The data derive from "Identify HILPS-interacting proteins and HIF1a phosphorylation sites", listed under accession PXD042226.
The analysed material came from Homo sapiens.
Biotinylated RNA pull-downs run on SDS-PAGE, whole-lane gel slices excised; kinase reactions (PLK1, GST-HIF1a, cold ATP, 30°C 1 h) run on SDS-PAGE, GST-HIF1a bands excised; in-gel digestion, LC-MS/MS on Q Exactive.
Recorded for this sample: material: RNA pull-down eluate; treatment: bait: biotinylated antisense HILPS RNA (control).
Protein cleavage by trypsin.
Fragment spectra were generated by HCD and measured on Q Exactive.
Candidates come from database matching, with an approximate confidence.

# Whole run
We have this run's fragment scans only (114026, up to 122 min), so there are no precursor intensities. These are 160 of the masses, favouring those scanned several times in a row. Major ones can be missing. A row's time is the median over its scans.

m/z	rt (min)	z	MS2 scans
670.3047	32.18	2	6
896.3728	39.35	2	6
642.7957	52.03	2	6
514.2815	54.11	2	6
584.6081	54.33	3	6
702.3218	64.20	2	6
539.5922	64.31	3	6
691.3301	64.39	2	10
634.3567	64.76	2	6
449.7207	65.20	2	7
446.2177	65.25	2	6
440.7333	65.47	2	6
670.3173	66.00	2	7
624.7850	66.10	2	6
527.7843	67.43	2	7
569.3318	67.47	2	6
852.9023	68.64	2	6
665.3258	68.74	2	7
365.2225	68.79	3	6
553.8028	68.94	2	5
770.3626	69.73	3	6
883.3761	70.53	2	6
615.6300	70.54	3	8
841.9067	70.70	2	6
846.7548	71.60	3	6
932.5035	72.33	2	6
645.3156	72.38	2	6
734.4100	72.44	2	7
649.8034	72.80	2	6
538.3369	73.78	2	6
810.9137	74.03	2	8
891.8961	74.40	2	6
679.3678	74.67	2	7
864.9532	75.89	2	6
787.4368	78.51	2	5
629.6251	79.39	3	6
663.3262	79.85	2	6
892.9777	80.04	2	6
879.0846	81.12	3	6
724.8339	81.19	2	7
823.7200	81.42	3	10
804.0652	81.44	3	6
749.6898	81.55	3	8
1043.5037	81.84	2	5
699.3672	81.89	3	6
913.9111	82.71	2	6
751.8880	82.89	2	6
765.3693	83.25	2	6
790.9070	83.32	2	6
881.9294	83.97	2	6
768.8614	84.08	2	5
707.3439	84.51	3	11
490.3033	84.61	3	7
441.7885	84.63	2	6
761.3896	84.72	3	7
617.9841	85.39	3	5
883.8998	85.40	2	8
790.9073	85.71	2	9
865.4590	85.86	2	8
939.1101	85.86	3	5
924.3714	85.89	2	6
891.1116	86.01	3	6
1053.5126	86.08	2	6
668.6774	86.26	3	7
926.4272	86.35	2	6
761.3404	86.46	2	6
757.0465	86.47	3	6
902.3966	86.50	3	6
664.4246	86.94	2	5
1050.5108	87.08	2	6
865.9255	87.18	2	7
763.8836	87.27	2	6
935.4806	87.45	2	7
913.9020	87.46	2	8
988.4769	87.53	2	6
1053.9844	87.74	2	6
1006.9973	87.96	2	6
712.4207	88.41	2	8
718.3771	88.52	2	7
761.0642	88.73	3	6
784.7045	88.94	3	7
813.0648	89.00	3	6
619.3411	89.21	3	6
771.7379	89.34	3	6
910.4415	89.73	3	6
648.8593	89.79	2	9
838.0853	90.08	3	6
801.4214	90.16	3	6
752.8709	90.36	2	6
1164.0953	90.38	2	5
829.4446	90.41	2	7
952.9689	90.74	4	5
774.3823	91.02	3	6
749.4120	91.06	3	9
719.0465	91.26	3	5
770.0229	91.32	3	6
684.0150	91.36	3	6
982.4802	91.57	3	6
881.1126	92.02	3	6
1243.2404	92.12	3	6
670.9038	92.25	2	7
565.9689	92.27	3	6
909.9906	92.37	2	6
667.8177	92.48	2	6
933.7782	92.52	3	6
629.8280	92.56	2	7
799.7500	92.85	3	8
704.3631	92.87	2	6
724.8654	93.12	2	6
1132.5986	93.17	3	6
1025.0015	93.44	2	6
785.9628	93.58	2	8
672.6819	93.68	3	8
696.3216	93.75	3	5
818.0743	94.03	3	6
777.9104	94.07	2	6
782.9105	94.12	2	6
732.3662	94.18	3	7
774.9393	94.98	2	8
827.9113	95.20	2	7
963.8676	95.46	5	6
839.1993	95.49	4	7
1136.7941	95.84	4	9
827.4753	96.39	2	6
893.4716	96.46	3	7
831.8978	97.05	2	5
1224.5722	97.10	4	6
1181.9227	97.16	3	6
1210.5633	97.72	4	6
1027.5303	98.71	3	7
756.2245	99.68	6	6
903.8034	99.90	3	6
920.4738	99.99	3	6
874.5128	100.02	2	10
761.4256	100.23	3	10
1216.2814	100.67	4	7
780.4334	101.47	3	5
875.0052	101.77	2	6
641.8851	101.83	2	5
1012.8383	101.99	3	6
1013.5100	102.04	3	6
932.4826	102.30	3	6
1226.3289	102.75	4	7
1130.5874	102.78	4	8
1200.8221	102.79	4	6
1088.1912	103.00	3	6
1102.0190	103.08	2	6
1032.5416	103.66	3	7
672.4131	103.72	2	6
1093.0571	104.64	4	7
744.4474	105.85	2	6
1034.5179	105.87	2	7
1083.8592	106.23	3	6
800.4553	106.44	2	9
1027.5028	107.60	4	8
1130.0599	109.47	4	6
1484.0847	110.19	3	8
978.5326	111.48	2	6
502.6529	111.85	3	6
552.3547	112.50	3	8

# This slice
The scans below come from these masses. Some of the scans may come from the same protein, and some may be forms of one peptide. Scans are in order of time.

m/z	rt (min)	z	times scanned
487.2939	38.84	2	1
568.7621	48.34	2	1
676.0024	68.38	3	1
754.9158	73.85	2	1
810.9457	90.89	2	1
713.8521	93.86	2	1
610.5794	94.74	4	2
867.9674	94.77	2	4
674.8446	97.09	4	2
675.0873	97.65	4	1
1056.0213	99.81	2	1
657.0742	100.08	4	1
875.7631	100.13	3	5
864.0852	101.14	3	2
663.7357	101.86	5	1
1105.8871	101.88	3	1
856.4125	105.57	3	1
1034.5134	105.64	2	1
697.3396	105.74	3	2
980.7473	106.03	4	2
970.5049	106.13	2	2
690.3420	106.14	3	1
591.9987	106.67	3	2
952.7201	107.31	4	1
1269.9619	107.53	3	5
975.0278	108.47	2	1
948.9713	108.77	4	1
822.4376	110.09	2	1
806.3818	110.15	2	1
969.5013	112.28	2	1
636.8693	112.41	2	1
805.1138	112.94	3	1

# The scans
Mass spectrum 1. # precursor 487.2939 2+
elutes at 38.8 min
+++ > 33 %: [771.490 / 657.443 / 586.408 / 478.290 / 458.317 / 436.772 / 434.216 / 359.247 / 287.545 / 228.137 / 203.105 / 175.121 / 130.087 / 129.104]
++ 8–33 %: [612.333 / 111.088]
Fragment assignments: 175.121 -> y1 +R, 359.247 -> y3 +AL, 458.317 -> y4 +V, 586.408 -> y5 +K, 657.443 -> y6 +A, 771.490 -> y7 +N, 436.772 -> y8++ +T, 203.105 -> b2 +TT, 478.290 -> parent-H2O++
Peptide matches:
* TTNAKVALR 99%

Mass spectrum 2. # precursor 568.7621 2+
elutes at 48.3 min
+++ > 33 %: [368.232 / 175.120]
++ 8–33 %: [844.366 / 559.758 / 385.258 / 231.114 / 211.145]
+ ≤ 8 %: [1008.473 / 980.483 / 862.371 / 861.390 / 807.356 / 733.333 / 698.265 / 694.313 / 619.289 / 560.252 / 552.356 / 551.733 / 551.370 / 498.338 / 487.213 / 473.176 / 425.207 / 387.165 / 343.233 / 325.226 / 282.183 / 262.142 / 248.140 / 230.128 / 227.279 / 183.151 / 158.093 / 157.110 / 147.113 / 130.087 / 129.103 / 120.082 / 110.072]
Fragment assignments: 147.113 -> y1 +K, 262.142 -> y2 +D, 425.207 -> y3 +Y, 619.289 -> y5 +GH, 733.333 -> y6 +N, 861.390 -> y7 +Q, 129.103 -> y1-H2O, 130.087 -> y1-NH3, 844.366 -> y7-NH3, 387.165 -> b3-NH3, 694.313 -> b6-H2O, 248.140 -> a2, 559.758 -> parent-H2O++, 560.252 -> parent-NH3++, 110.072 -> immonium H, 120.082 -> immonium F
Peptide matches:
* QFQNGHYDK 99%

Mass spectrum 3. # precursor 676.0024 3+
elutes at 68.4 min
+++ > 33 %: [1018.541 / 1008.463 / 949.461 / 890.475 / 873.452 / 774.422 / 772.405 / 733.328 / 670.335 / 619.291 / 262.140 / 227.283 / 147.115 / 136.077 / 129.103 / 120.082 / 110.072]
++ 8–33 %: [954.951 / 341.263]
Compared with scan 2, the neutral mass is about 889.48 Da heavier. Recurring here: scan 2's y1, y2, y5 and y6.
Fragment assignments: 147.115 -> y1 +K, 262.140 -> y2 +D, 619.291 -> y5 +GHY, 733.328 -> y6 +N, 1008.463 -> y8 +FQ, 949.461 -> y15++, 890.475 -> b7, 1018.541 -> b8 +Q, 129.103 -> y1-H2O, 772.405 -> b6-NH3, 873.452 -> b7-NH3, 670.335 -> parent-NH3+++, 110.072 -> immonium H, 120.082 -> immonium F, 136.077 -> immonium Y
Peptide matches:
* QYLRVETQFQNGHYDK 90%

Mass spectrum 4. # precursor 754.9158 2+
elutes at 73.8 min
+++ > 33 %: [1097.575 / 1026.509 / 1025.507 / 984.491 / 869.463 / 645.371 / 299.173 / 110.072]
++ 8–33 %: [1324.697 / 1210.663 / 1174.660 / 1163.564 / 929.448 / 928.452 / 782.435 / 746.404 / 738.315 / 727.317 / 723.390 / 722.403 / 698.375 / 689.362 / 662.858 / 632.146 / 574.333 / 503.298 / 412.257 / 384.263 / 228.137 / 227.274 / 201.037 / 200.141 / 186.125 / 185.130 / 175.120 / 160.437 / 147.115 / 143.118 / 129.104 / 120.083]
Fragment assignments: 175.120 -> y1 +R, 503.298 -> y4 +TLN, 574.333 -> y5 +A, 645.371 -> y6 +A, 782.435 -> y7 +H, 869.463 -> y8 +S, 984.491 -> y9 +D, 1097.575 -> y10 +L, 1210.663 -> y11 +I, 1324.697 -> y12 +N, 662.858 -> y12++, 698.375 -> y13++ +A, 185.130 -> b2 +IA, 299.173 -> b3 +N, 412.257 -> b4 +I, 689.362 -> y13-H2O++, 384.263 -> a4, 746.404 -> parent-NH3++, 200.141 -> int. NI-CO, 228.137 -> int. NI, 110.072 -> immonium H
Peptide matches:
* IANILDSHAATLNR 99%

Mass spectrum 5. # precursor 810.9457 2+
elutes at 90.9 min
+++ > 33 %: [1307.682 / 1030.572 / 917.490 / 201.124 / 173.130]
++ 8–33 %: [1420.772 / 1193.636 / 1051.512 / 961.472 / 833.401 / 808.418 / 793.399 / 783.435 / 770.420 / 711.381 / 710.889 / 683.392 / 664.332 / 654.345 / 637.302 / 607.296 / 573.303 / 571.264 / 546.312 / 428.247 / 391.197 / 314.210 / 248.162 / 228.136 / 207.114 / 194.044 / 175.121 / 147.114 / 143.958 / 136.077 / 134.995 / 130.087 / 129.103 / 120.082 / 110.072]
Fragment assignments: 147.114 -> y1 +K, 248.162 -> y2 +T, 683.392 -> y6, 770.420 -> y7 +S, 917.490 -> y8 +F, 1030.572 -> y9 +I, 1193.636 -> y10 +Y, 1307.682 -> y11 +N, 654.345 -> y11++, 1420.772 -> y12 +L, 710.889 -> y12++, 201.124 -> b2 +TV, 314.210 -> b3 +L, 428.247 -> b4 +N, 129.103 -> y1-H2O, 130.087 -> y1-NH3, 573.303 -> b5-H2O, 173.130 -> a2, 228.136 -> int. LN, 391.197 -> int. LNY, 110.072 -> immonium H, 120.082 -> immonium F, 136.077 -> immonium Y
Peptide matches:
* TVLNYIFSHAQVTK 99%

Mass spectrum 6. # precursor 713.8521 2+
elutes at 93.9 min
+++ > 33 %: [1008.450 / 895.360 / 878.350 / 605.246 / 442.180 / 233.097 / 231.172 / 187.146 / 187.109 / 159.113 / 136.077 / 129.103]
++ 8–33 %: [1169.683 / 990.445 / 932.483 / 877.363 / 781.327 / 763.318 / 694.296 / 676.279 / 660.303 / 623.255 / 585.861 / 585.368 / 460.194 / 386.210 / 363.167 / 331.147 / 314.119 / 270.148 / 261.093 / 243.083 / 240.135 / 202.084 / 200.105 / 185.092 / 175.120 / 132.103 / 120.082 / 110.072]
Fragment assignments: 132.103 -> y1 +L, 231.172 -> y2 +V, 261.093 -> b2 +EM, 460.194 -> b4 +AQ, 623.255 -> b5 +Y, 694.296 -> b6 +A, 781.327 -> b7 +S, 895.360 -> b8 +N, 1008.450 -> b9 +I, 243.083 -> b2-H2O, 314.119 -> b3-H2O, 442.180 -> b4-H2O, 605.246 -> b5-H2O, 676.279 -> b6-H2O, 763.318 -> b7-H2O, 877.363 -> b8-H2O, 878.350 -> b8-NH3, 990.445 -> b9-H2O, 233.097 -> a2, 159.113 -> int. SV-CO, 187.109 -> int. SV, 200.105 -> int. AQ, 202.084 -> int. SN, 331.147 -> int. MAQ, 363.167 -> int. AQY, 386.210 -> int. ASNI, 136.077 -> immonium Y
Peptide matches:
* EMAQYASNITSVL 99%

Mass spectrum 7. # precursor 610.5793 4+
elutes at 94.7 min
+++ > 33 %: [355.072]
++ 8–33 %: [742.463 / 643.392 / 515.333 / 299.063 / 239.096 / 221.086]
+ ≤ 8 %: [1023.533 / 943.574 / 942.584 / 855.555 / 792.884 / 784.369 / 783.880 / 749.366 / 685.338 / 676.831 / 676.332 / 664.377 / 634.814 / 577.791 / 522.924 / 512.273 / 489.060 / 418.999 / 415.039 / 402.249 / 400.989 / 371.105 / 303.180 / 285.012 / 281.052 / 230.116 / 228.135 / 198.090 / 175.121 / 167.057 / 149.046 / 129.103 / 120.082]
Fragment assignments: 175.121 -> y1 +R, 303.180 -> y2 +Q, 402.249 -> y3 +V, 515.333 -> y4 +L, 643.392 -> y5 +Q, 742.463 -> y6 +V, 855.555 -> y7 +I, 942.584 -> y8 +S, 1023.533 -> b8, 512.273 -> b8++, 577.791 -> b9++ +M, 634.814 -> b10++ +N, 685.338 -> b11++ +T, 749.366 -> b12++ +Q, 792.884 -> b13++ +S, 676.332 -> b11-H2O++, 676.831 -> b11-NH3++, 783.880 -> b13-H2O++, 784.369 -> b13-NH3++, 120.082 -> immonium F
Peptide matches:
* KSEREVFFMNTQSIVQLVQR 99%

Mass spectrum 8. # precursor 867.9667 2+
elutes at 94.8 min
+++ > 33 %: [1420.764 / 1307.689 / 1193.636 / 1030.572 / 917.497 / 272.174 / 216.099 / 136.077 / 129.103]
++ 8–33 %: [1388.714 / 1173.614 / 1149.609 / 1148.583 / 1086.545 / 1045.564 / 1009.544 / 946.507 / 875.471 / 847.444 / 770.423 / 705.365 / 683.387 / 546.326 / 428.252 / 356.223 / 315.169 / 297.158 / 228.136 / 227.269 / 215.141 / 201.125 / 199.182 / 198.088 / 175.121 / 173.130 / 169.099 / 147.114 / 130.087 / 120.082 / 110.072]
Compared with scan 5, this peptide measures about 114.04 Da heavier. Recurring here: that scan's y1, y6, y7, y8, y9, y10, y11 and y12. Moved by the same mass: scan 5's b2 to 315.169 (b3 here), b3 to 428.252 (b4 here).
Fragment assignments: 147.114 -> y1 +K, 546.326 -> y5, 683.387 -> y6 +H, 770.423 -> y7 +S, 917.497 -> y8 +F, 1030.572 -> y9 +I, 1193.636 -> y10 +Y, 1307.689 -> y11 +N, 1420.764 -> y12 +L, 216.099 -> b2 +NT, 315.169 -> b3 +V, 428.252 -> b4 +L, 705.365 -> b6 +NY, 1388.714 -> b12, 129.103 -> y1-H2O, 130.087 -> y1-NH3, 198.088 -> b2-H2O, 297.158 -> b3-H2O, 173.130 -> int. TV-CO, 201.125 -> int. TV, 228.136 -> int. LN, 110.072 -> immonium H, 120.082 -> immonium F, 136.077 -> immonium Y
Peptide matches:
* NTVLNYIFSHAQVTK 99%

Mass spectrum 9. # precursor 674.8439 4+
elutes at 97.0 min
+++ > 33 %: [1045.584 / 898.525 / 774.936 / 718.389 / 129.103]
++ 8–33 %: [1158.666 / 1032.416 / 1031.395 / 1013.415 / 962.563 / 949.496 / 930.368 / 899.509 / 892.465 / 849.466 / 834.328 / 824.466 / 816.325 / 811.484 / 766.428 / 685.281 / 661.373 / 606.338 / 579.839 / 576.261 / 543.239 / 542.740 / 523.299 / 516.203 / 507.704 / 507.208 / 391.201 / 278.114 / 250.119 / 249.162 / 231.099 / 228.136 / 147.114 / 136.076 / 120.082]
Fragment assignments: 147.114 -> y1 +K, 811.484 -> y7, 898.525 -> y8 +S, 1045.584 -> y9 +F, 523.299 -> y9++, 1158.666 -> y10 +I, 579.839 -> y10++, 661.373 -> y11++ +Y, 718.389 -> y12++ +N, 774.936 -> y13++ +L, 824.466 -> y14++ +V, 834.328 -> b7, 129.103 -> y1-H2O, 766.428 -> y13-NH3++, 685.281 -> b6-H2O, 816.325 -> b7-H2O, 930.368 -> b8-H2O, 1031.395 -> b9-H2O, 1032.416 -> b9-NH3, 516.203 -> b9-H2O++, 231.099 -> a2, 228.136 -> int. LN, 250.119 -> int. NY-CO, 278.114 -> int. NY, 391.201 -> int. LNY, 120.082 -> immonium F, 136.076 -> immonium Y
Peptide matches:
* EENKSDMNTVLNYIFSHAQVTKK 90%

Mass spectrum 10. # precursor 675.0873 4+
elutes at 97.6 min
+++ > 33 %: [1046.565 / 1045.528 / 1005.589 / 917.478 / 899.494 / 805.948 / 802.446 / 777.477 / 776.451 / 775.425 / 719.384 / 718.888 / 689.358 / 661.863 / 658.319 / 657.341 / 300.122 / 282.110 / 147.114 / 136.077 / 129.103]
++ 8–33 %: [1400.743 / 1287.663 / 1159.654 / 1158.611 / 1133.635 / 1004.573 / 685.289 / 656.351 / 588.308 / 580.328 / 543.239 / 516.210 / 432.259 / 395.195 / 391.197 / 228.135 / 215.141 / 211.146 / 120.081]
Against scan 9, this peptide measures about 0.97 Da heavier. Shared peaks include scan 9's y1. Shifted by that mass, divided by the ion's charge: that scan's y8 to 899.494, y9 to 1046.565, y10 to 1159.654, y10++ to 580.328, y11++ to 661.863.
Fragment assignments: 147.114 -> y1 +K, 899.494 -> y8, 1046.565 -> y9 +F, 1159.654 -> y10 +I, 580.328 -> y10++, 661.863 -> y11++ +Y, 718.888 -> y12++ +N, 775.425 -> y13++ +L, 129.103 -> y1-H2O, 685.289 -> b6-H2O, 516.210 -> b9-H2O++, 391.197 -> int. LNY, 120.081 -> immonium F, 136.077 -> immonium Y, 719.384 -> y12++ 13C
Peptide matches:
* EENKSDMNTVLNYIFSHAQ(deam)VTKK 80%

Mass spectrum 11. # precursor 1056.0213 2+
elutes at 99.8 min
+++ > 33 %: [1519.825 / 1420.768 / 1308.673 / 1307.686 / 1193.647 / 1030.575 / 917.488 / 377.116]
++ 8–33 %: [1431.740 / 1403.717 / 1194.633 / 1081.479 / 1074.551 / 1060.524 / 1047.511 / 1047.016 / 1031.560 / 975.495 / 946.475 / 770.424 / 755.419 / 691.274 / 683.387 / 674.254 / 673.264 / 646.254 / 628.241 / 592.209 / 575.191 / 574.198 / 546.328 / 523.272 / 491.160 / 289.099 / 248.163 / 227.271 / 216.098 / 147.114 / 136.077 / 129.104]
Compared with scan 8, this peptide measures about 376.11 Da heavier. The peaks in common include scan 8's y5, y6, y7, y8, y9, y10, y11 and y12. Shifted by that mass: that scan's b2 to 592.209 (b5 here), b3 to 691.274 (b6 here), b6 to 1081.479 (b9 here).
Fragment assignments: 147.114 -> y1 +K, 248.163 -> y2 +T, 546.328 -> y5 +AQV, 683.387 -> y6 +H, 770.424 -> y7 +S, 917.488 -> y8 +F, 1030.575 -> y9 +I, 1193.647 -> y10 +Y, 1307.686 -> y11 +N, 1420.768 -> y12 +L, 1519.825 -> y13 +V, 377.116 -> b3 +(carb)-SDM, 491.160 -> b4 +N, 592.209 -> b5 +T, 691.274 -> b6 +V, 1081.479 -> b9 +LNY, 129.104 -> y1-H2O, 574.198 -> b5-H2O, 673.264 -> b6-H2O, 674.254 -> b6-NH3, 1047.016 -> parent-H2O++, 1047.511 -> parent-NH3++, 216.098 -> int. NT, 136.077 -> immonium Y
Peptide matches:
* (carb)-SDMNTVLNYIFSHAQVTK 75%

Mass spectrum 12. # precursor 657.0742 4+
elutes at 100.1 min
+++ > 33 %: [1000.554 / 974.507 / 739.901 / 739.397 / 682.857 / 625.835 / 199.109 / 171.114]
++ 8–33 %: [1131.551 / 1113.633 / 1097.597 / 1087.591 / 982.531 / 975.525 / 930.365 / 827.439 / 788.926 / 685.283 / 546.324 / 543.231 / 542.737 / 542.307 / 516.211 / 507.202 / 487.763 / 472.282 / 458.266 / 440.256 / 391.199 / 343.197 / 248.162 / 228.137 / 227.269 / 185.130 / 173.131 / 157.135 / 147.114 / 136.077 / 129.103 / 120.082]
Fragment assignments: 147.114 -> y1 +K, 248.162 -> y2 +T, 546.324 -> y5 +AQV, 827.439 -> y7 +SH(cam), 974.507 -> y8 +F, 487.763 -> y8++, 1087.591 -> y9 +I, 625.835 -> y10++ +Y, 682.857 -> y11++ +N, 739.397 -> y12++ +L, 788.926 -> y13++ +V, 129.103 -> y1-H2O, 458.266 -> y4-NH3, 685.283 -> b6-H2O, 930.365 -> b8-H2O, 516.211 -> b9-H2O++, 228.137 -> int. LN, 391.199 -> int. LNY, 120.082 -> immonium F, 136.077 -> immonium Y, 739.901 -> y12++ 13C
Peptide matches:
* EENKSDMNTVLNYIFSH(cam)AQVTK 40%

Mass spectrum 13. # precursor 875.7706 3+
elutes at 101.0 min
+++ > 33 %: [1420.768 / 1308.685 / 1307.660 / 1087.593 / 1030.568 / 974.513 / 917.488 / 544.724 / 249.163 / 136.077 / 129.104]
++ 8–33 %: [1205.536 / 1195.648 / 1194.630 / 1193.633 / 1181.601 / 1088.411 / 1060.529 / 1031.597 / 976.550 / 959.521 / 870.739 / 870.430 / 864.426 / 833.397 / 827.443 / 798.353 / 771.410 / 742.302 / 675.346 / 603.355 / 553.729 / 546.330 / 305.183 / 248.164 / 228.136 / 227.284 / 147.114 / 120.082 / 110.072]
Fragment assignments: 147.114 -> y1 +K, 248.164 -> y2 +T, 546.330 -> y5 +AQV, 917.488 -> y8 +FSH, 1030.568 -> y9 +I, 1193.633 -> y10 +Y, 1307.660 -> y11 +N, 1420.768 -> y12 +L, 553.729 -> b9++, 1205.536 -> b10 +V, 798.353 -> b13++ +LNY, 129.104 -> y1-H2O, 742.302 -> b6-H2O, 1088.411 -> b9-H2O, 544.724 -> b9-H2O++, 228.136 -> int. LN, 110.072 -> immonium H, 120.082 -> immonium F, 136.077 -> immonium Y, 1194.630 -> y10 13C
Peptide matches:
* EE(cam)NKSDMNTVLNYIFSHAQVTK 10%
* E(cam)ENKSDMNTVLNYIFSHAQVTK 10%
* EENK(cam)SDMNTVLNYIFSHAQVTK 5%
* EENKSD(cam)MNTVLNYIFSHAQVTK 5%
The fragments leave the site open.

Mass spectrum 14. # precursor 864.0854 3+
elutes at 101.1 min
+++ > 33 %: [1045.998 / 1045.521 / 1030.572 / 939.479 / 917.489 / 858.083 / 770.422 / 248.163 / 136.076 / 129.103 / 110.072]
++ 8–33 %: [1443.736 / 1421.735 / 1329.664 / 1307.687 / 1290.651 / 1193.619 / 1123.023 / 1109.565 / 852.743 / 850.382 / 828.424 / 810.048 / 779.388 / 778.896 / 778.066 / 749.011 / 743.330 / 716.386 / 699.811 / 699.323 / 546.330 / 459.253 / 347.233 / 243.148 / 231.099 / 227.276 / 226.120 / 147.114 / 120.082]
Against scan 8, the neutral mass is about 855.32 Da heavier. The peaks in common include scan 8's y1, y5, y7, y8, y9, y10 and y11.
Fragment assignments: 147.114 -> y1 +K, 248.163 -> y2 +T, 347.233 -> y3 +V, 546.330 -> y5 +AQ, 770.422 -> y7 +SH, 917.489 -> y8 +F, 459.253 -> y8++, 1030.572 -> y9 +I, 1193.619 -> y10 +Y, 1307.687 -> y11 +N, 1045.521 -> y18++, 1109.565 -> y19++ +K, 129.103 -> y1-H2O, 1290.651 -> y11-NH3, 231.099 -> a2, 858.083 -> parent-H2O+++, 243.148 -> int. NK, 110.072 -> immonium H, 120.082 -> immonium F, 136.076 -> immonium Y
Peptide matches:
* EENKSDMNTVLNYIFSHAQVTK + a sodium ion in place of a proton (+21.982 Da) (site open) 90%

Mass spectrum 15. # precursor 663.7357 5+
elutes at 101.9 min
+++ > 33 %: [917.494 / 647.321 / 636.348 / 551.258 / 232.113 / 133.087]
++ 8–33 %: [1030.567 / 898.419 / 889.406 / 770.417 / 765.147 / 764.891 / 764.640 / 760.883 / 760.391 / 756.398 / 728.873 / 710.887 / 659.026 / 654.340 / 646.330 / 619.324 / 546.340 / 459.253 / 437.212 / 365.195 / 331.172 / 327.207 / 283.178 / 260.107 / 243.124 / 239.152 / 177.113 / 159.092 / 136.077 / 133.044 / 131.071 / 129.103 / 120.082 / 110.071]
Against scan 8, the neutral mass is about 1579.72 Da heavier. Recurring here: that scan's y7, y8 and y9.
Fragment assignments: 770.417 -> y7, 917.494 -> y8 +F, 459.253 -> y8++, 1030.567 -> y9 +I, 654.340 -> y11++ +NY, 710.887 -> y12++ +L, 260.107 -> b2 +C(cam)V, 898.419 -> b15++, 129.103 -> y1-H2O, 365.195 -> b6-H2O++, 551.258 -> b9-H2O++, 889.406 -> b15-H2O++, 133.044 -> a1, 232.113 -> a2, 327.207 -> int. VLN, 110.071 -> immonium H, 120.082 -> immonium F, 136.077 -> immonium Y
Peptide matches:
* C(cam)VFALREENKSDMNTVLNYIFSHAQVTK 90%

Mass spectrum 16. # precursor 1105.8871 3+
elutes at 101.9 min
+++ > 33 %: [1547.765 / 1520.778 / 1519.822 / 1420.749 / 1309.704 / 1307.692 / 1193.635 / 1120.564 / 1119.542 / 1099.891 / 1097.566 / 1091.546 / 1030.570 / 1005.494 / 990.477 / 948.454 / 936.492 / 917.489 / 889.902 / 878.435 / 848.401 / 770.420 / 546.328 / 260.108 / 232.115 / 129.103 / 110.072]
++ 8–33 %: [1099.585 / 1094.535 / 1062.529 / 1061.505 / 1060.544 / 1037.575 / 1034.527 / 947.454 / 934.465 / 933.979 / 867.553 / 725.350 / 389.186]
Fragment assignments: 546.328 -> y5, 770.420 -> y7 +SH, 917.489 -> y8 +F, 1030.570 -> y9 +I, 1193.635 -> y10 +Y, 1307.692 -> y11 +N, 1420.749 -> y12 +L, 1519.822 -> y13 +V, 1034.527 -> y18++, 260.108 -> b2 +C(cam)V, 1005.494 -> b8, 1119.542 -> b9 +N, 725.350 -> b12++ +KSD, 1061.505 -> b18++, 129.103 -> y1-H2O, 889.902 -> b15-NH3++, 232.115 -> a2, 1099.891 -> parent-NH3+++, 110.072 -> immonium H
Peptide matches:
* C(cam)VFALREENKSDMNTVLNYIFSHAQVTK with an M+1 precursor 80%
* C(cam)VFALREENKSDMN(deam)TVLNYIFSHAQVTK 10%
The extra dalton could be deamidation or an isotope peak.

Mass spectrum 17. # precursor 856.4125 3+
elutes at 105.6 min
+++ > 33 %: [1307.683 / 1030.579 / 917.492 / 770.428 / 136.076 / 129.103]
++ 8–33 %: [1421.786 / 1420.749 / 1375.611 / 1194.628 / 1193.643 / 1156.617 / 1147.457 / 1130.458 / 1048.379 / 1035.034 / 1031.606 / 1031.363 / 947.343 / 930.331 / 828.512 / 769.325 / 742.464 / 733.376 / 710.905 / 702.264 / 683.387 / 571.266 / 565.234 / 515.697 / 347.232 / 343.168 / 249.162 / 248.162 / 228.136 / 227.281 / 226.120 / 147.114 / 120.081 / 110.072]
Fragment assignments: 147.114 -> y1 +K, 248.162 -> y2 +T, 347.232 -> y3 +V, 683.387 -> y6 +HAQ, 770.428 -> y7 +S, 917.492 -> y8 +F, 1030.579 -> y9 +I, 1193.643 -> y10 +Y, 1307.683 -> y11 +N, 1420.749 -> y12 +L, 947.343 -> b8, 1048.379 -> b9 +T, 1147.457 -> b10 +V, 769.325 -> b13++ +LNY, 129.103 -> y1-H2O, 930.331 -> b8-NH3, 1031.363 -> b9-NH3, 515.697 -> b9-H2O++, 1130.458 -> b10-NH3, 565.234 -> b10-H2O++, 226.120 -> int. N(-nh3)K, 228.136 -> int. LN, 110.072 -> immonium H, 120.081 -> immonium F, 136.076 -> immonium Y
Peptide matches:
* EEN(-nh3)KSDM(ox)NTVLNYIFSHAQVTK 35%
* EENKSDM(ox)N(-nh3)TVLNYIFSHAQVTK 35%
The fragments leave the site open.

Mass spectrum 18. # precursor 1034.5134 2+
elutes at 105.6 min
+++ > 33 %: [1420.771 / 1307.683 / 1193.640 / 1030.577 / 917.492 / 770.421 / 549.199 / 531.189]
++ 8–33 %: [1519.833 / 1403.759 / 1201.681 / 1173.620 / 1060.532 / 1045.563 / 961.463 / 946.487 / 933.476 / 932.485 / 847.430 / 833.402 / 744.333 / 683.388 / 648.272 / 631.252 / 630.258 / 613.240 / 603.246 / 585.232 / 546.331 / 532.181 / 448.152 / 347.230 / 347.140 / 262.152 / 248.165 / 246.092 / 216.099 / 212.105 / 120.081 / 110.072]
Compared with scan 8, this peptide measures about 333.09 Da heavier. Shared peaks include that scan's y5, y6, y7, y8, y9, y10, y11 and y12. Moved by the same mass: scan 8's b2 to 549.199 (b5 here), b3 to 648.272 (b6 here).
Fragment assignments: 248.165 -> y2 +TK, 347.230 -> y3 +V, 546.331 -> y5 +AQ, 683.388 -> y6 +H, 770.421 -> y7 +S, 917.492 -> y8 +F, 1030.577 -> y9 +I, 1193.640 -> y10 +Y, 1307.683 -> y11 +N, 1420.771 -> y12 +L, 1519.833 -> y13 +V, 448.152 -> b4, 549.199 -> b5 +T, 648.272 -> b6 +V, 961.463 -> b17++, 1403.759 -> y12-NH3, 531.189 -> b5-H2O, 532.181 -> b5-NH3, 630.258 -> b6-H2O, 631.252 -> b6-NH3, 744.333 -> b7-NH3, 216.099 -> int. NT, 246.092 -> int. MN, 347.140 -> int. MNT, 110.072 -> immonium H, 120.081 -> immonium F
Peptide matches:
* SDMNTVLNYIFSHAQVTK 99%

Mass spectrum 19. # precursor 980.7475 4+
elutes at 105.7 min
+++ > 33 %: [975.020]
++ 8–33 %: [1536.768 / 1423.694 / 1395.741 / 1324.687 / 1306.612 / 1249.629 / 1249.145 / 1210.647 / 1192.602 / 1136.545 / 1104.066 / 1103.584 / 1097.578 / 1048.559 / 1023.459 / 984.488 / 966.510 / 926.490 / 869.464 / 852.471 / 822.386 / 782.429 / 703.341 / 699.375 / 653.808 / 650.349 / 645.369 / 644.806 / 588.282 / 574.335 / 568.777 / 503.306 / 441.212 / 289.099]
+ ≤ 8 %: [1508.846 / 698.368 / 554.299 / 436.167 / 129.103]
Against scan 4, the neutral mass is about 2411.14 Da heavier. Recurring here: that scan's y6, y7, y8, y9, y10, y11, y12 and y13++.
Fragment assignments: 574.335 -> y5, 645.369 -> y6 +A, 782.429 -> y7 +H, 869.464 -> y8 +S, 984.488 -> y9 +D, 1097.578 -> y10 +L, 1210.647 -> y11 +I, 1324.687 -> y12 +N, 1395.741 -> y13 +A, 698.368 -> y13++, 1508.846 -> y14 +I, 926.490 -> y17++ +SQQ, 975.020 -> y18++ +P, 650.349 -> y18+++, 1048.559 -> y19++ +F, 699.375 -> y19+++, 1192.602 -> y21++ +C(cam)Q, 1249.145 -> y22++ +L, 966.510 -> y26+++, 588.282 -> b5, 822.386 -> b7 +YA, 1023.459 -> b9 +SN, 1136.545 -> b10 +I, 568.777 -> b10++, 1423.694 -> b13 +TSV, 1536.768 -> b14 +L, 1103.584 -> y20-H2O++, 1104.066 -> y20-NH3++, 1306.612 -> b12-H2O, 653.808 -> b12-H2O++, 703.341 -> b13-H2O++, 289.099 -> int. C(cam)Q, 436.167 -> int. C(cam)QF, 441.212 -> int. PSQQ, 554.299 -> int. PSQQI
Peptide matches:
* KEMAQYASNITSVLC(cam)QFPSQQIANILDSHAATLNR 99%

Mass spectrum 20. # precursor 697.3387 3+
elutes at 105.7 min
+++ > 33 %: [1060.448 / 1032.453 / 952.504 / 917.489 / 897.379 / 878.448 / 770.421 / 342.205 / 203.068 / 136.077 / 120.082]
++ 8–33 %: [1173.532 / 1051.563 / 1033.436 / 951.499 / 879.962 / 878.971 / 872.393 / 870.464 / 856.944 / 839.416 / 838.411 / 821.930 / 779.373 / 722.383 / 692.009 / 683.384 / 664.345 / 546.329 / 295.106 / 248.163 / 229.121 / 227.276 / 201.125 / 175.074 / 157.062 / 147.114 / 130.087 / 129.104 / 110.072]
Fragment assignments: none
Peptide matches: unknown

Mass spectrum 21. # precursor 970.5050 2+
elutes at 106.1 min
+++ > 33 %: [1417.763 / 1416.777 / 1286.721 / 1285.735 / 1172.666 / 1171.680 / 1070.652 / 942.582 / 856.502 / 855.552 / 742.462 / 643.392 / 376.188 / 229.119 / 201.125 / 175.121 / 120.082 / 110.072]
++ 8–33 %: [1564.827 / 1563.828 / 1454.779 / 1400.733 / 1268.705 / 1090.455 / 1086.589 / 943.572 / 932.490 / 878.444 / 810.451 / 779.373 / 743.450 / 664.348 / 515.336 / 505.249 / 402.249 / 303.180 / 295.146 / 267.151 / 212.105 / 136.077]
Compared with scan 7, the neutral mass is about 499.29 Da lighter. Shared peaks include that scan's y1, y2, y3, y4, y5, y6, y7 and y8.
Fragment assignments: 175.121 -> y1 +R, 303.180 -> y2 +Q, 402.249 -> y3 +V, 515.336 -> y4 +L, 643.392 -> y5 +Q, 742.462 -> y6 +V, 855.552 -> y7 +I, 942.582 -> y8 +S, 1070.652 -> y9 +Q, 1171.680 -> y10 +T, 1286.721 -> y11 +N(deam), 1417.763 -> y12 +M, 1564.827 -> y13 +F, 229.119 -> b2 +EV, 376.188 -> b3 +F, 1268.705 -> y11-H2O, 1400.733 -> y12-NH3, 505.249 -> b4-H2O, 201.125 -> a2, 267.151 -> int. FF-CO, 295.146 -> int. FF, 120.082 -> immonium F
Peptide matches:
* EVFFMN(deam)TQSIVQLVQR 90%

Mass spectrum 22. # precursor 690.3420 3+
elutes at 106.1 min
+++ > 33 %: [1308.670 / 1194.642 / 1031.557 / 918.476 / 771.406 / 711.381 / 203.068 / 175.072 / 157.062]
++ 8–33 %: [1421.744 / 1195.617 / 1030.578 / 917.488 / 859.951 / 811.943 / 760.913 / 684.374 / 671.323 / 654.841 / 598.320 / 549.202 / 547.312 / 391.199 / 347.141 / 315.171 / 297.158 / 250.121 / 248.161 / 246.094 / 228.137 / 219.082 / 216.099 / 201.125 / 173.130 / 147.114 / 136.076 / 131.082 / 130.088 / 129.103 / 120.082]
Relative to scan 18, the neutral mass is about 0.99 Da heavier. Recurring here: that scan's b5 and y2. Shifted by that mass: scan 18's y5 to 547.312, y6 to 684.374, y7 to 771.406, y8 to 918.476, y9 to 1031.557.
Fragment assignments: 147.114 -> y1 +K, 248.161 -> y2 +T, 547.312 -> y5 +AQ(deam)V, 684.374 -> y6 +H, 771.406 -> y7 +S, 918.476 -> y8 +F, 1031.557 -> y9 +I, 1308.670 -> y11 +NY, 654.841 -> y11++, 1421.744 -> y12 +L, 711.381 -> y12++, 760.913 -> y13++ +V, 203.068 -> b2 +SD, 549.202 -> b5 +MNT, 129.103 -> y1-H2O, 130.088 -> y1-NH3, 859.951 -> y15-NH3++, 175.072 -> a2, 173.130 -> int. TV-CO, 201.125 -> int. TV, 216.099 -> int. NT, 228.137 -> int. LN, 246.094 -> int. MN, 297.158 -> int. NTV-H2O, 315.171 -> int. NTV, 347.141 -> int. MNT, 391.199 -> int. LNY, 120.082 -> immonium F, 136.076 -> immonium Y
Peptide matches:
* SDMNTVLNYIFSHAQ(deam)VTK 95%

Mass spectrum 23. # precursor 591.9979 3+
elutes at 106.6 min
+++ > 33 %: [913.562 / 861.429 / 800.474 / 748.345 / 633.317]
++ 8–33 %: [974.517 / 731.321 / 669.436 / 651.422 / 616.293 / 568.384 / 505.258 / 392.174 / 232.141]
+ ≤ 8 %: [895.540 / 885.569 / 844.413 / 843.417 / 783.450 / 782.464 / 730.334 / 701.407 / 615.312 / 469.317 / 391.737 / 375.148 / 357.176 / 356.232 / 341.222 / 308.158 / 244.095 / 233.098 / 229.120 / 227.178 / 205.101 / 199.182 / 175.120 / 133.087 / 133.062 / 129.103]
Fragment assignments: 175.120 -> y1 +R, 232.141 -> y2 +G, 392.174 -> y3 +C(cam), 505.258 -> y4 +L, 633.317 -> y5 +Q, 748.345 -> y6 +D, 861.429 -> y7 +I, 974.517 -> y8 +L, 356.232 -> b3 +KNL, 469.317 -> b4 +L, 568.384 -> b5 +V, 669.436 -> b6 +T, 800.474 -> b7 +M, 913.562 -> b8 +L, 375.148 -> y3-NH3, 616.293 -> y5-NH3, 730.334 -> y6-H2O, 731.321 -> y6-NH3, 843.417 -> y7-H2O, 651.422 -> b6-H2O, 782.464 -> b7-H2O, 783.450 -> b7-NH3, 391.737 -> b7-H2O++, 895.540 -> b8-H2O, 885.569 -> a8, 199.182 -> int. LL-CO, 205.101 -> int. TM-CO, 227.178 -> int. LL, 229.120 -> int. ID, 233.098 -> int. TM, 244.095 -> int. DQ, 341.222 -> int. NLL
Peptide matches:
* KNLLVTMLIDQLC(cam)GR 99%

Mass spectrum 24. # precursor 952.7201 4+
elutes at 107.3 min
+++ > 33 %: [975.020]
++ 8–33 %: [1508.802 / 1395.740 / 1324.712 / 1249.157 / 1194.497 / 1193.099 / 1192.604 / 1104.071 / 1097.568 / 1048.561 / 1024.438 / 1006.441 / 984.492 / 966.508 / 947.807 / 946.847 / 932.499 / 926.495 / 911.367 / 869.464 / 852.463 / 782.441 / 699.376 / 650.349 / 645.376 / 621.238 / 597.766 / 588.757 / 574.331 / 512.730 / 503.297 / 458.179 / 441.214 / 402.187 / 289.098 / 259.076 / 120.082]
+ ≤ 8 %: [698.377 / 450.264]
Compared with scan 19, this peptide measures about 112.11 Da lighter. The peaks in common include that scan's y17++, y18++, y18+++, y19++, y19+++, y21++, y22++ and y26+++. Moved by the same mass: that scan's b9 to 911.367 (b8 here), b10 to 1024.438 (b9 here).
Fragment assignments: 503.297 -> y4, 574.331 -> y5 +A, 645.376 -> y6 +A, 782.441 -> y7 +H, 869.464 -> y8 +S, 984.492 -> y9 +D, 1097.568 -> y10 +L, 1324.712 -> y12 +NI, 1395.740 -> y13 +A, 698.377 -> y13++, 1508.802 -> y14 +I, 926.495 -> y17++ +SQQ, 975.020 -> y18++ +P, 650.349 -> y18+++, 1048.561 -> y19++ +F, 699.376 -> y19+++, 1192.604 -> y21++ +C(cam)Q, 1249.157 -> y22++ +L, 966.508 -> y26+++, 911.367 -> b8, 1024.438 -> b9 +I, 1104.071 -> y20-NH3++, 259.076 -> b2-H2O, 458.179 -> b4-H2O, 621.238 -> b5-H2O, 1006.441 -> b9-H2O, 1194.497 -> b11-H2O, 289.098 -> int. C(cam)Q, 441.214 -> int. PSQQ, 120.082 -> immonium F, 1193.099 -> y21++ 13C
Peptide matches:
* EM(ox)AQYASNITSVLC(cam)QFPSQQIANILDSHAATLNR 99%

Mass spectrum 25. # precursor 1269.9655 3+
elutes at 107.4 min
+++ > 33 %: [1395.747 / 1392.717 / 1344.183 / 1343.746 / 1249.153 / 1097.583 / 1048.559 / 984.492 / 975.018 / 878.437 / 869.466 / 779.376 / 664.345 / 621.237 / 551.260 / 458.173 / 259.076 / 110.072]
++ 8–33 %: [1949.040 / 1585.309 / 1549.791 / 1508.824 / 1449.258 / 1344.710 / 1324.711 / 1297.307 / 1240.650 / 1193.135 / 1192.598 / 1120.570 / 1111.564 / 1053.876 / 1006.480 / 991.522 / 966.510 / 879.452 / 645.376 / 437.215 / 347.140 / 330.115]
The same neutral mass as scan 24, in a different charge state and at about the same time. The peaks in common include that scan's y10, y12, y13, y14, y18++, y19++, y21++ and y22++.
Fragment assignments: 645.376 -> y6, 869.466 -> y8 +SH, 984.492 -> y9 +D, 1097.583 -> y10 +L, 1324.711 -> y12 +NI, 1395.747 -> y13 +A, 1508.824 -> y14 +I, 1949.040 -> y18, 975.018 -> y18++, 1048.559 -> y19++ +F, 1192.598 -> y21++ +C(cam)Q, 1249.153 -> y22++ +L, 1392.717 -> y25++ +TSV, 1449.258 -> y26++ +I, 1549.791 -> y28++ +SN, 1585.309 -> y29++ +A, 966.510 -> y18-NH3++, 1240.650 -> y22-NH3++, 259.076 -> b2-H2O, 330.115 -> b3-H2O, 458.173 -> b4-H2O, 621.237 -> b5-H2O, 347.140 -> int. M(ox)AQ, 110.072 -> immonium H
Peptide matches:
* EM(ox)AQYASNITSVLC(cam)QFPSQQIANILDSHAATLNR 90%

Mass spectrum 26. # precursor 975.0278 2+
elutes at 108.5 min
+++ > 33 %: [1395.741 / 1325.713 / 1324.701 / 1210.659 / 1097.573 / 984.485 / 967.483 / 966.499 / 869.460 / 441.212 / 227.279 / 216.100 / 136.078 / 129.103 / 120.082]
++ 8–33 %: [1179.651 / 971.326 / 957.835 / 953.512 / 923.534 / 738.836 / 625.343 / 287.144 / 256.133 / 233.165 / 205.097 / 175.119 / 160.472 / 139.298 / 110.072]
Compared with scan 4, the neutral mass is about 440.22 Da heavier. The peaks in common include scan 4's y1, y8, y9, y10, y11 and y12.
Fragment assignments: 175.119 -> y1 +R, 869.460 -> y8, 984.485 -> y9 +D, 1097.573 -> y10 +L, 1210.659 -> y11 +I, 1324.701 -> y12 +N, 1395.741 -> y13 +A, 441.212 -> b4, 966.499 -> parent-NH3++, 216.100 -> int. SQ, 110.072 -> immonium H, 1325.713 -> y12 13C
Peptide matches:
* PSQQIANILDSHAATLNR 90%

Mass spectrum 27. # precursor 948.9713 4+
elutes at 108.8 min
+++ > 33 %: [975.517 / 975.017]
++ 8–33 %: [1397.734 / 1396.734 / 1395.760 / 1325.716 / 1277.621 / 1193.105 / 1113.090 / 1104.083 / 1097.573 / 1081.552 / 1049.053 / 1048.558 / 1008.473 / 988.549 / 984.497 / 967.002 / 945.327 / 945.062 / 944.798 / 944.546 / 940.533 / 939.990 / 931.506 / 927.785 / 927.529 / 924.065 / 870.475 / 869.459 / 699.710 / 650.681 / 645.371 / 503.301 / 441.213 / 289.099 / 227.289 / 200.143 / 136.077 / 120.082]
Relative to scan 24, the neutral mass is about 15.00 Da lighter. Shared peaks include scan 24's y4, y6, y8, y9 and y10.
Fragment assignments: 503.301 -> y4, 645.371 -> y6 +AA, 869.459 -> y8 +SH, 984.497 -> y9 +D, 1097.573 -> y10 +L, 1396.734 -> y13 +AN(deam)I, 975.517 -> y18++, 650.681 -> y18+++, 1049.053 -> y19++ +F, 699.710 -> y19+++, 1113.090 -> y20++ +Q, 1193.105 -> y21++ +C(cam), 967.002 -> y18-NH3++, 1104.083 -> y20-H2O++, 289.099 -> int. C(cam)Q, 441.213 -> int. PSQQ, 120.082 -> immonium F, 136.077 -> immonium Y, 1397.734 -> y13 13C
Peptide matches:
* EMAQYASNITSVLC(cam)QFPSQQIAN(deam)ILDSHAATLNR 65%
* EMAQYASNITSVLC(cam)QFPSQ(deam)QIANILDSHAATLNR 10%
* EMAQYASNITSVLC(cam)QFPSQQ(deam)IANILDSHAATLNR 5%
The fragments leave the site open.

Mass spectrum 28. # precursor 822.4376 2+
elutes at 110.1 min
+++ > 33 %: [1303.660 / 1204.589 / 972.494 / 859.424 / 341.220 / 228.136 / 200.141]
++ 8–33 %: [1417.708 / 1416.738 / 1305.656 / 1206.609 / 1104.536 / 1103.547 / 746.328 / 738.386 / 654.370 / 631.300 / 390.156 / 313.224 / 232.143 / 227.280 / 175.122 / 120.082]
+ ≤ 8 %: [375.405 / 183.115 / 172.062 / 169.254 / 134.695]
Fragment assignments: 175.122 -> y1 +R, 232.143 -> y2 +G, 1103.547 -> y9, 1204.589 -> y10 +T, 1303.660 -> y11 +V, 1416.738 -> y12 +L, 228.136 -> b2 +NL, 341.220 -> b3 +L, 200.141 -> a2, 313.224 -> a3
Peptide matches:
* NLLVTM(ox)LID(-h2o)QLC(cam)GR 35%

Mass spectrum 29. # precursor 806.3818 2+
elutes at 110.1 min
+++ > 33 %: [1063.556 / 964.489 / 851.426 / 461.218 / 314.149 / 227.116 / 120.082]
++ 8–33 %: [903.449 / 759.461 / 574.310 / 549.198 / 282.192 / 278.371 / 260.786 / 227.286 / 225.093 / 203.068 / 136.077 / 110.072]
Compared with scan 18, this peptide measures about 456.26 Da lighter. The peaks in common include that scan's b5. Shifted by that mass: that scan's y7 to 314.149 (y3 here), y8 to 461.218 (y4 here), y9 to 574.310 (y5 here), y11 to 851.426 (y7 here), y12 to 964.489 (y8 here).
Fragment assignments: 227.116 -> y2 +HA, 314.149 -> y3 +S, 461.218 -> y4 +F, 574.310 -> y5 +I, 851.426 -> y7 +NY, 964.489 -> y8 +L, 1063.556 -> y9 +V, 203.068 -> b2 +SD, 549.198 -> b5 +MNT, 110.072 -> immonium H, 120.082 -> immonium F, 136.077 -> immonium Y
Peptide matches:
* SDMNTVLNYIFSHA 90%

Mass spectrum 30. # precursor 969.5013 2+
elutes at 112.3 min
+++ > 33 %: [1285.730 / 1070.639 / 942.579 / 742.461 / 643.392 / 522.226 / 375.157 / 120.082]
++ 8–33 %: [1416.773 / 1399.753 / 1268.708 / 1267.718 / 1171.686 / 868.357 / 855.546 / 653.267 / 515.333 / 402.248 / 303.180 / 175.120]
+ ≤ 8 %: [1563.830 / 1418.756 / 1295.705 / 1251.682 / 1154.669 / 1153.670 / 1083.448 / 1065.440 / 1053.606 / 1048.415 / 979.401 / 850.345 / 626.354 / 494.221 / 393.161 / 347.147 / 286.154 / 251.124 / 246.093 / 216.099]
Fragment assignments: none
Peptide matches: unassigned

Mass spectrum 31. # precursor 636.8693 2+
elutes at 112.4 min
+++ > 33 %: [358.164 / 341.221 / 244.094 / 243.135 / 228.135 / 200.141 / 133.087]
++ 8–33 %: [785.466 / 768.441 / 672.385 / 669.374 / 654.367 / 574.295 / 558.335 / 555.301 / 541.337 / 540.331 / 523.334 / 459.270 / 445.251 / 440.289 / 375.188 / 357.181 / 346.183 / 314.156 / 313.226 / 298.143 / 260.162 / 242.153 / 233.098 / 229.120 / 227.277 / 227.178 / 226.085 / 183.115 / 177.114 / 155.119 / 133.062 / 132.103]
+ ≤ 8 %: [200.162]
Fragment assignments: 132.103 -> y1 +L, 260.162 -> y2 +Q, 375.188 -> y3 +D, 228.135 -> b2 +NL, 341.221 -> b3 +L, 440.289 -> b4 +V, 541.337 -> b5 +T, 672.385 -> b6 +M, 785.466 -> b7 +L, 242.153 -> y2-H2O, 243.135 -> y2-NH3, 357.181 -> y3-H2O, 358.164 -> y3-NH3, 523.334 -> b5-H2O, 654.367 -> b6-H2O, 768.441 -> b7-NH3, 200.141 -> a2, 313.226 -> a3, 227.178 -> int. LL, 229.120 -> int. ID, 233.098 -> int. TM, 244.094 -> int. DQ, 346.183 -> int. TML, 445.251 -> int. LVTM, 459.270 -> int. TMLI
Peptide matches:
* NLLVTMLIDQL 99%

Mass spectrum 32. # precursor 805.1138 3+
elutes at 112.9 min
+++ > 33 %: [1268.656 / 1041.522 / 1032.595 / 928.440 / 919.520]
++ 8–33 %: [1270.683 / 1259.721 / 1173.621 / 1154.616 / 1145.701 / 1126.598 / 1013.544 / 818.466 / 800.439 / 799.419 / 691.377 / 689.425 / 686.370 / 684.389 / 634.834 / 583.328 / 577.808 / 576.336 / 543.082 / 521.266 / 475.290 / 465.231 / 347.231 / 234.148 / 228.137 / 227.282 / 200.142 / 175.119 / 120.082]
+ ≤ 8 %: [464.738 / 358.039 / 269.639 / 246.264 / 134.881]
Fragment assignments: 234.148 -> y2 +SK, 347.231 -> y3 +L, 475.290 -> y4 +Q, 576.336 -> y5 +T, 689.425 -> y6 +L, 818.466 -> y7 +E, 919.520 -> y8 +T, 1032.595 -> y9 +L, 1145.701 -> y10 +I, 1259.721 -> y11 +N, 583.328 -> b5, 928.440 -> b8 +TDE, 1041.522 -> b9 +L, 521.266 -> b9++, 1154.616 -> b10 +L, 577.808 -> b10++, 1268.656 -> b11 +N, 634.834 -> b11++, 691.377 -> b12++ +I, 800.439 -> y7-H2O, 200.142 -> int. LN-CO, 228.137 -> int. LN
Peptide matches:
* RDPTLTDELLNILTELTQLSK 99%

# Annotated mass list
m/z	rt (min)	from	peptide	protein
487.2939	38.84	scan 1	TTNAKVALR	ACACA
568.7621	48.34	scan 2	QFQNGHYDK	ACACA
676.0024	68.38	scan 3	QYLRVETQFQNGHYDK	ACACA
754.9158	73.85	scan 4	IANILDSHAATLNR	ACACA
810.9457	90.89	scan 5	TVLNYIFSHAQVTK	ACACA
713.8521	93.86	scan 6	EMAQYASNITSVL	ACACA
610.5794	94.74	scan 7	KSEREVFFMNTQSIVQLVQR	ACACA
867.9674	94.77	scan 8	NTVLNYIFSHAQVTK	ACACA
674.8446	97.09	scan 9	EENKSDMNTVLNYIFSHAQVTKK	ACACA
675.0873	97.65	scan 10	EENKSDMNTVLNYIFSHAQ(deam)VTKK (uncertain)	ACACA, if the peptide is right
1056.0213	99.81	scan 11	(carb)-SDMNTVLNYIFSHAQVTK (uncertain)	ACACA, if the peptide is right
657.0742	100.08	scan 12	EENKSDMNTVLNYIFSH(cam)AQVTK (only a guess)	ACACA, if the peptide is right
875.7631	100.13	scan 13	EE(cam)NKSDMNTVLNYIFSHAQVTK (only a guess)	ACACA, if the peptide is right
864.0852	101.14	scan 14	EENKSDMNTVLNYIFSHAQVTK + a sodium ion in place of a proton (+21.982 Da) (site open)	ACACA
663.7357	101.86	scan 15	C(cam)VFALREENKSDMNTVLNYIFSHAQVTK	ACACA
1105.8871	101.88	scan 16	C(cam)VFALREENKSDMNTVLNYIFSHAQVTK with an M+1 precursor (uncertain)	ACACA
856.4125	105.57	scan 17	EEN(-nh3)KSDM(ox)NTVLNYIFSHAQVTK (only a guess)	ACACA, if the peptide is right
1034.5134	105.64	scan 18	SDMNTVLNYIFSHAQVTK	ACACA
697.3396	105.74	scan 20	unknown	-
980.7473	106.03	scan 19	KEMAQYASNITSVLC(cam)QFPSQQIANILDSHAATLNR	ACACA
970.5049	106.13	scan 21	EVFFMN(deam)TQSIVQLVQR	ACACA
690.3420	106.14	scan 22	SDMNTVLNYIFSHAQ(deam)VTK	ACACA
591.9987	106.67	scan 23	KNLLVTMLIDQLC(cam)GR	ACACA
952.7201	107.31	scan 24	EM(ox)AQYASNITSVLC(cam)QFPSQQIANILDSHAATLNR	ACACA
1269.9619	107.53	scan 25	EM(ox)AQYASNITSVLC(cam)QFPSQQIANILDSHAATLNR	ACACA
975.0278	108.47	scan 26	PSQQIANILDSHAATLNR	ACACA
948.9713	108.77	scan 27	EMAQYASNITSVLC(cam)QFPSQQIAN(deam)ILDSHAATLNR (uncertain)	ACACA, if the peptide is right
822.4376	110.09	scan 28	NLLVTM(ox)LID(-h2o)QLC(cam)GR (only a guess)	ACACA, if the peptide is right
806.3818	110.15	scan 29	SDMNTVLNYIFSHA	ACACA
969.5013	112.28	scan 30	unknown	-
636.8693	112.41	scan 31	NLLVTMLIDQL	ACACA
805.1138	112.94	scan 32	RDPTLTDELLNILTELTQLSK	ACACA

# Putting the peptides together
- Scans 1, 2, 3, 4, 5, 6, 7, 8, 9, 14, 15, 16, 18, 19, 21, 22, 23, 24, 25, 26, 29, 31 and 32: 20 peptides of Acetyl-CoA carboxylase 1 (ACACA, Q13085). These scans cover residues 920-974 and 993-1080 of its 2346 residues. Scans 10, 11, 12, 13, 17, 27 and 28 may belong here too.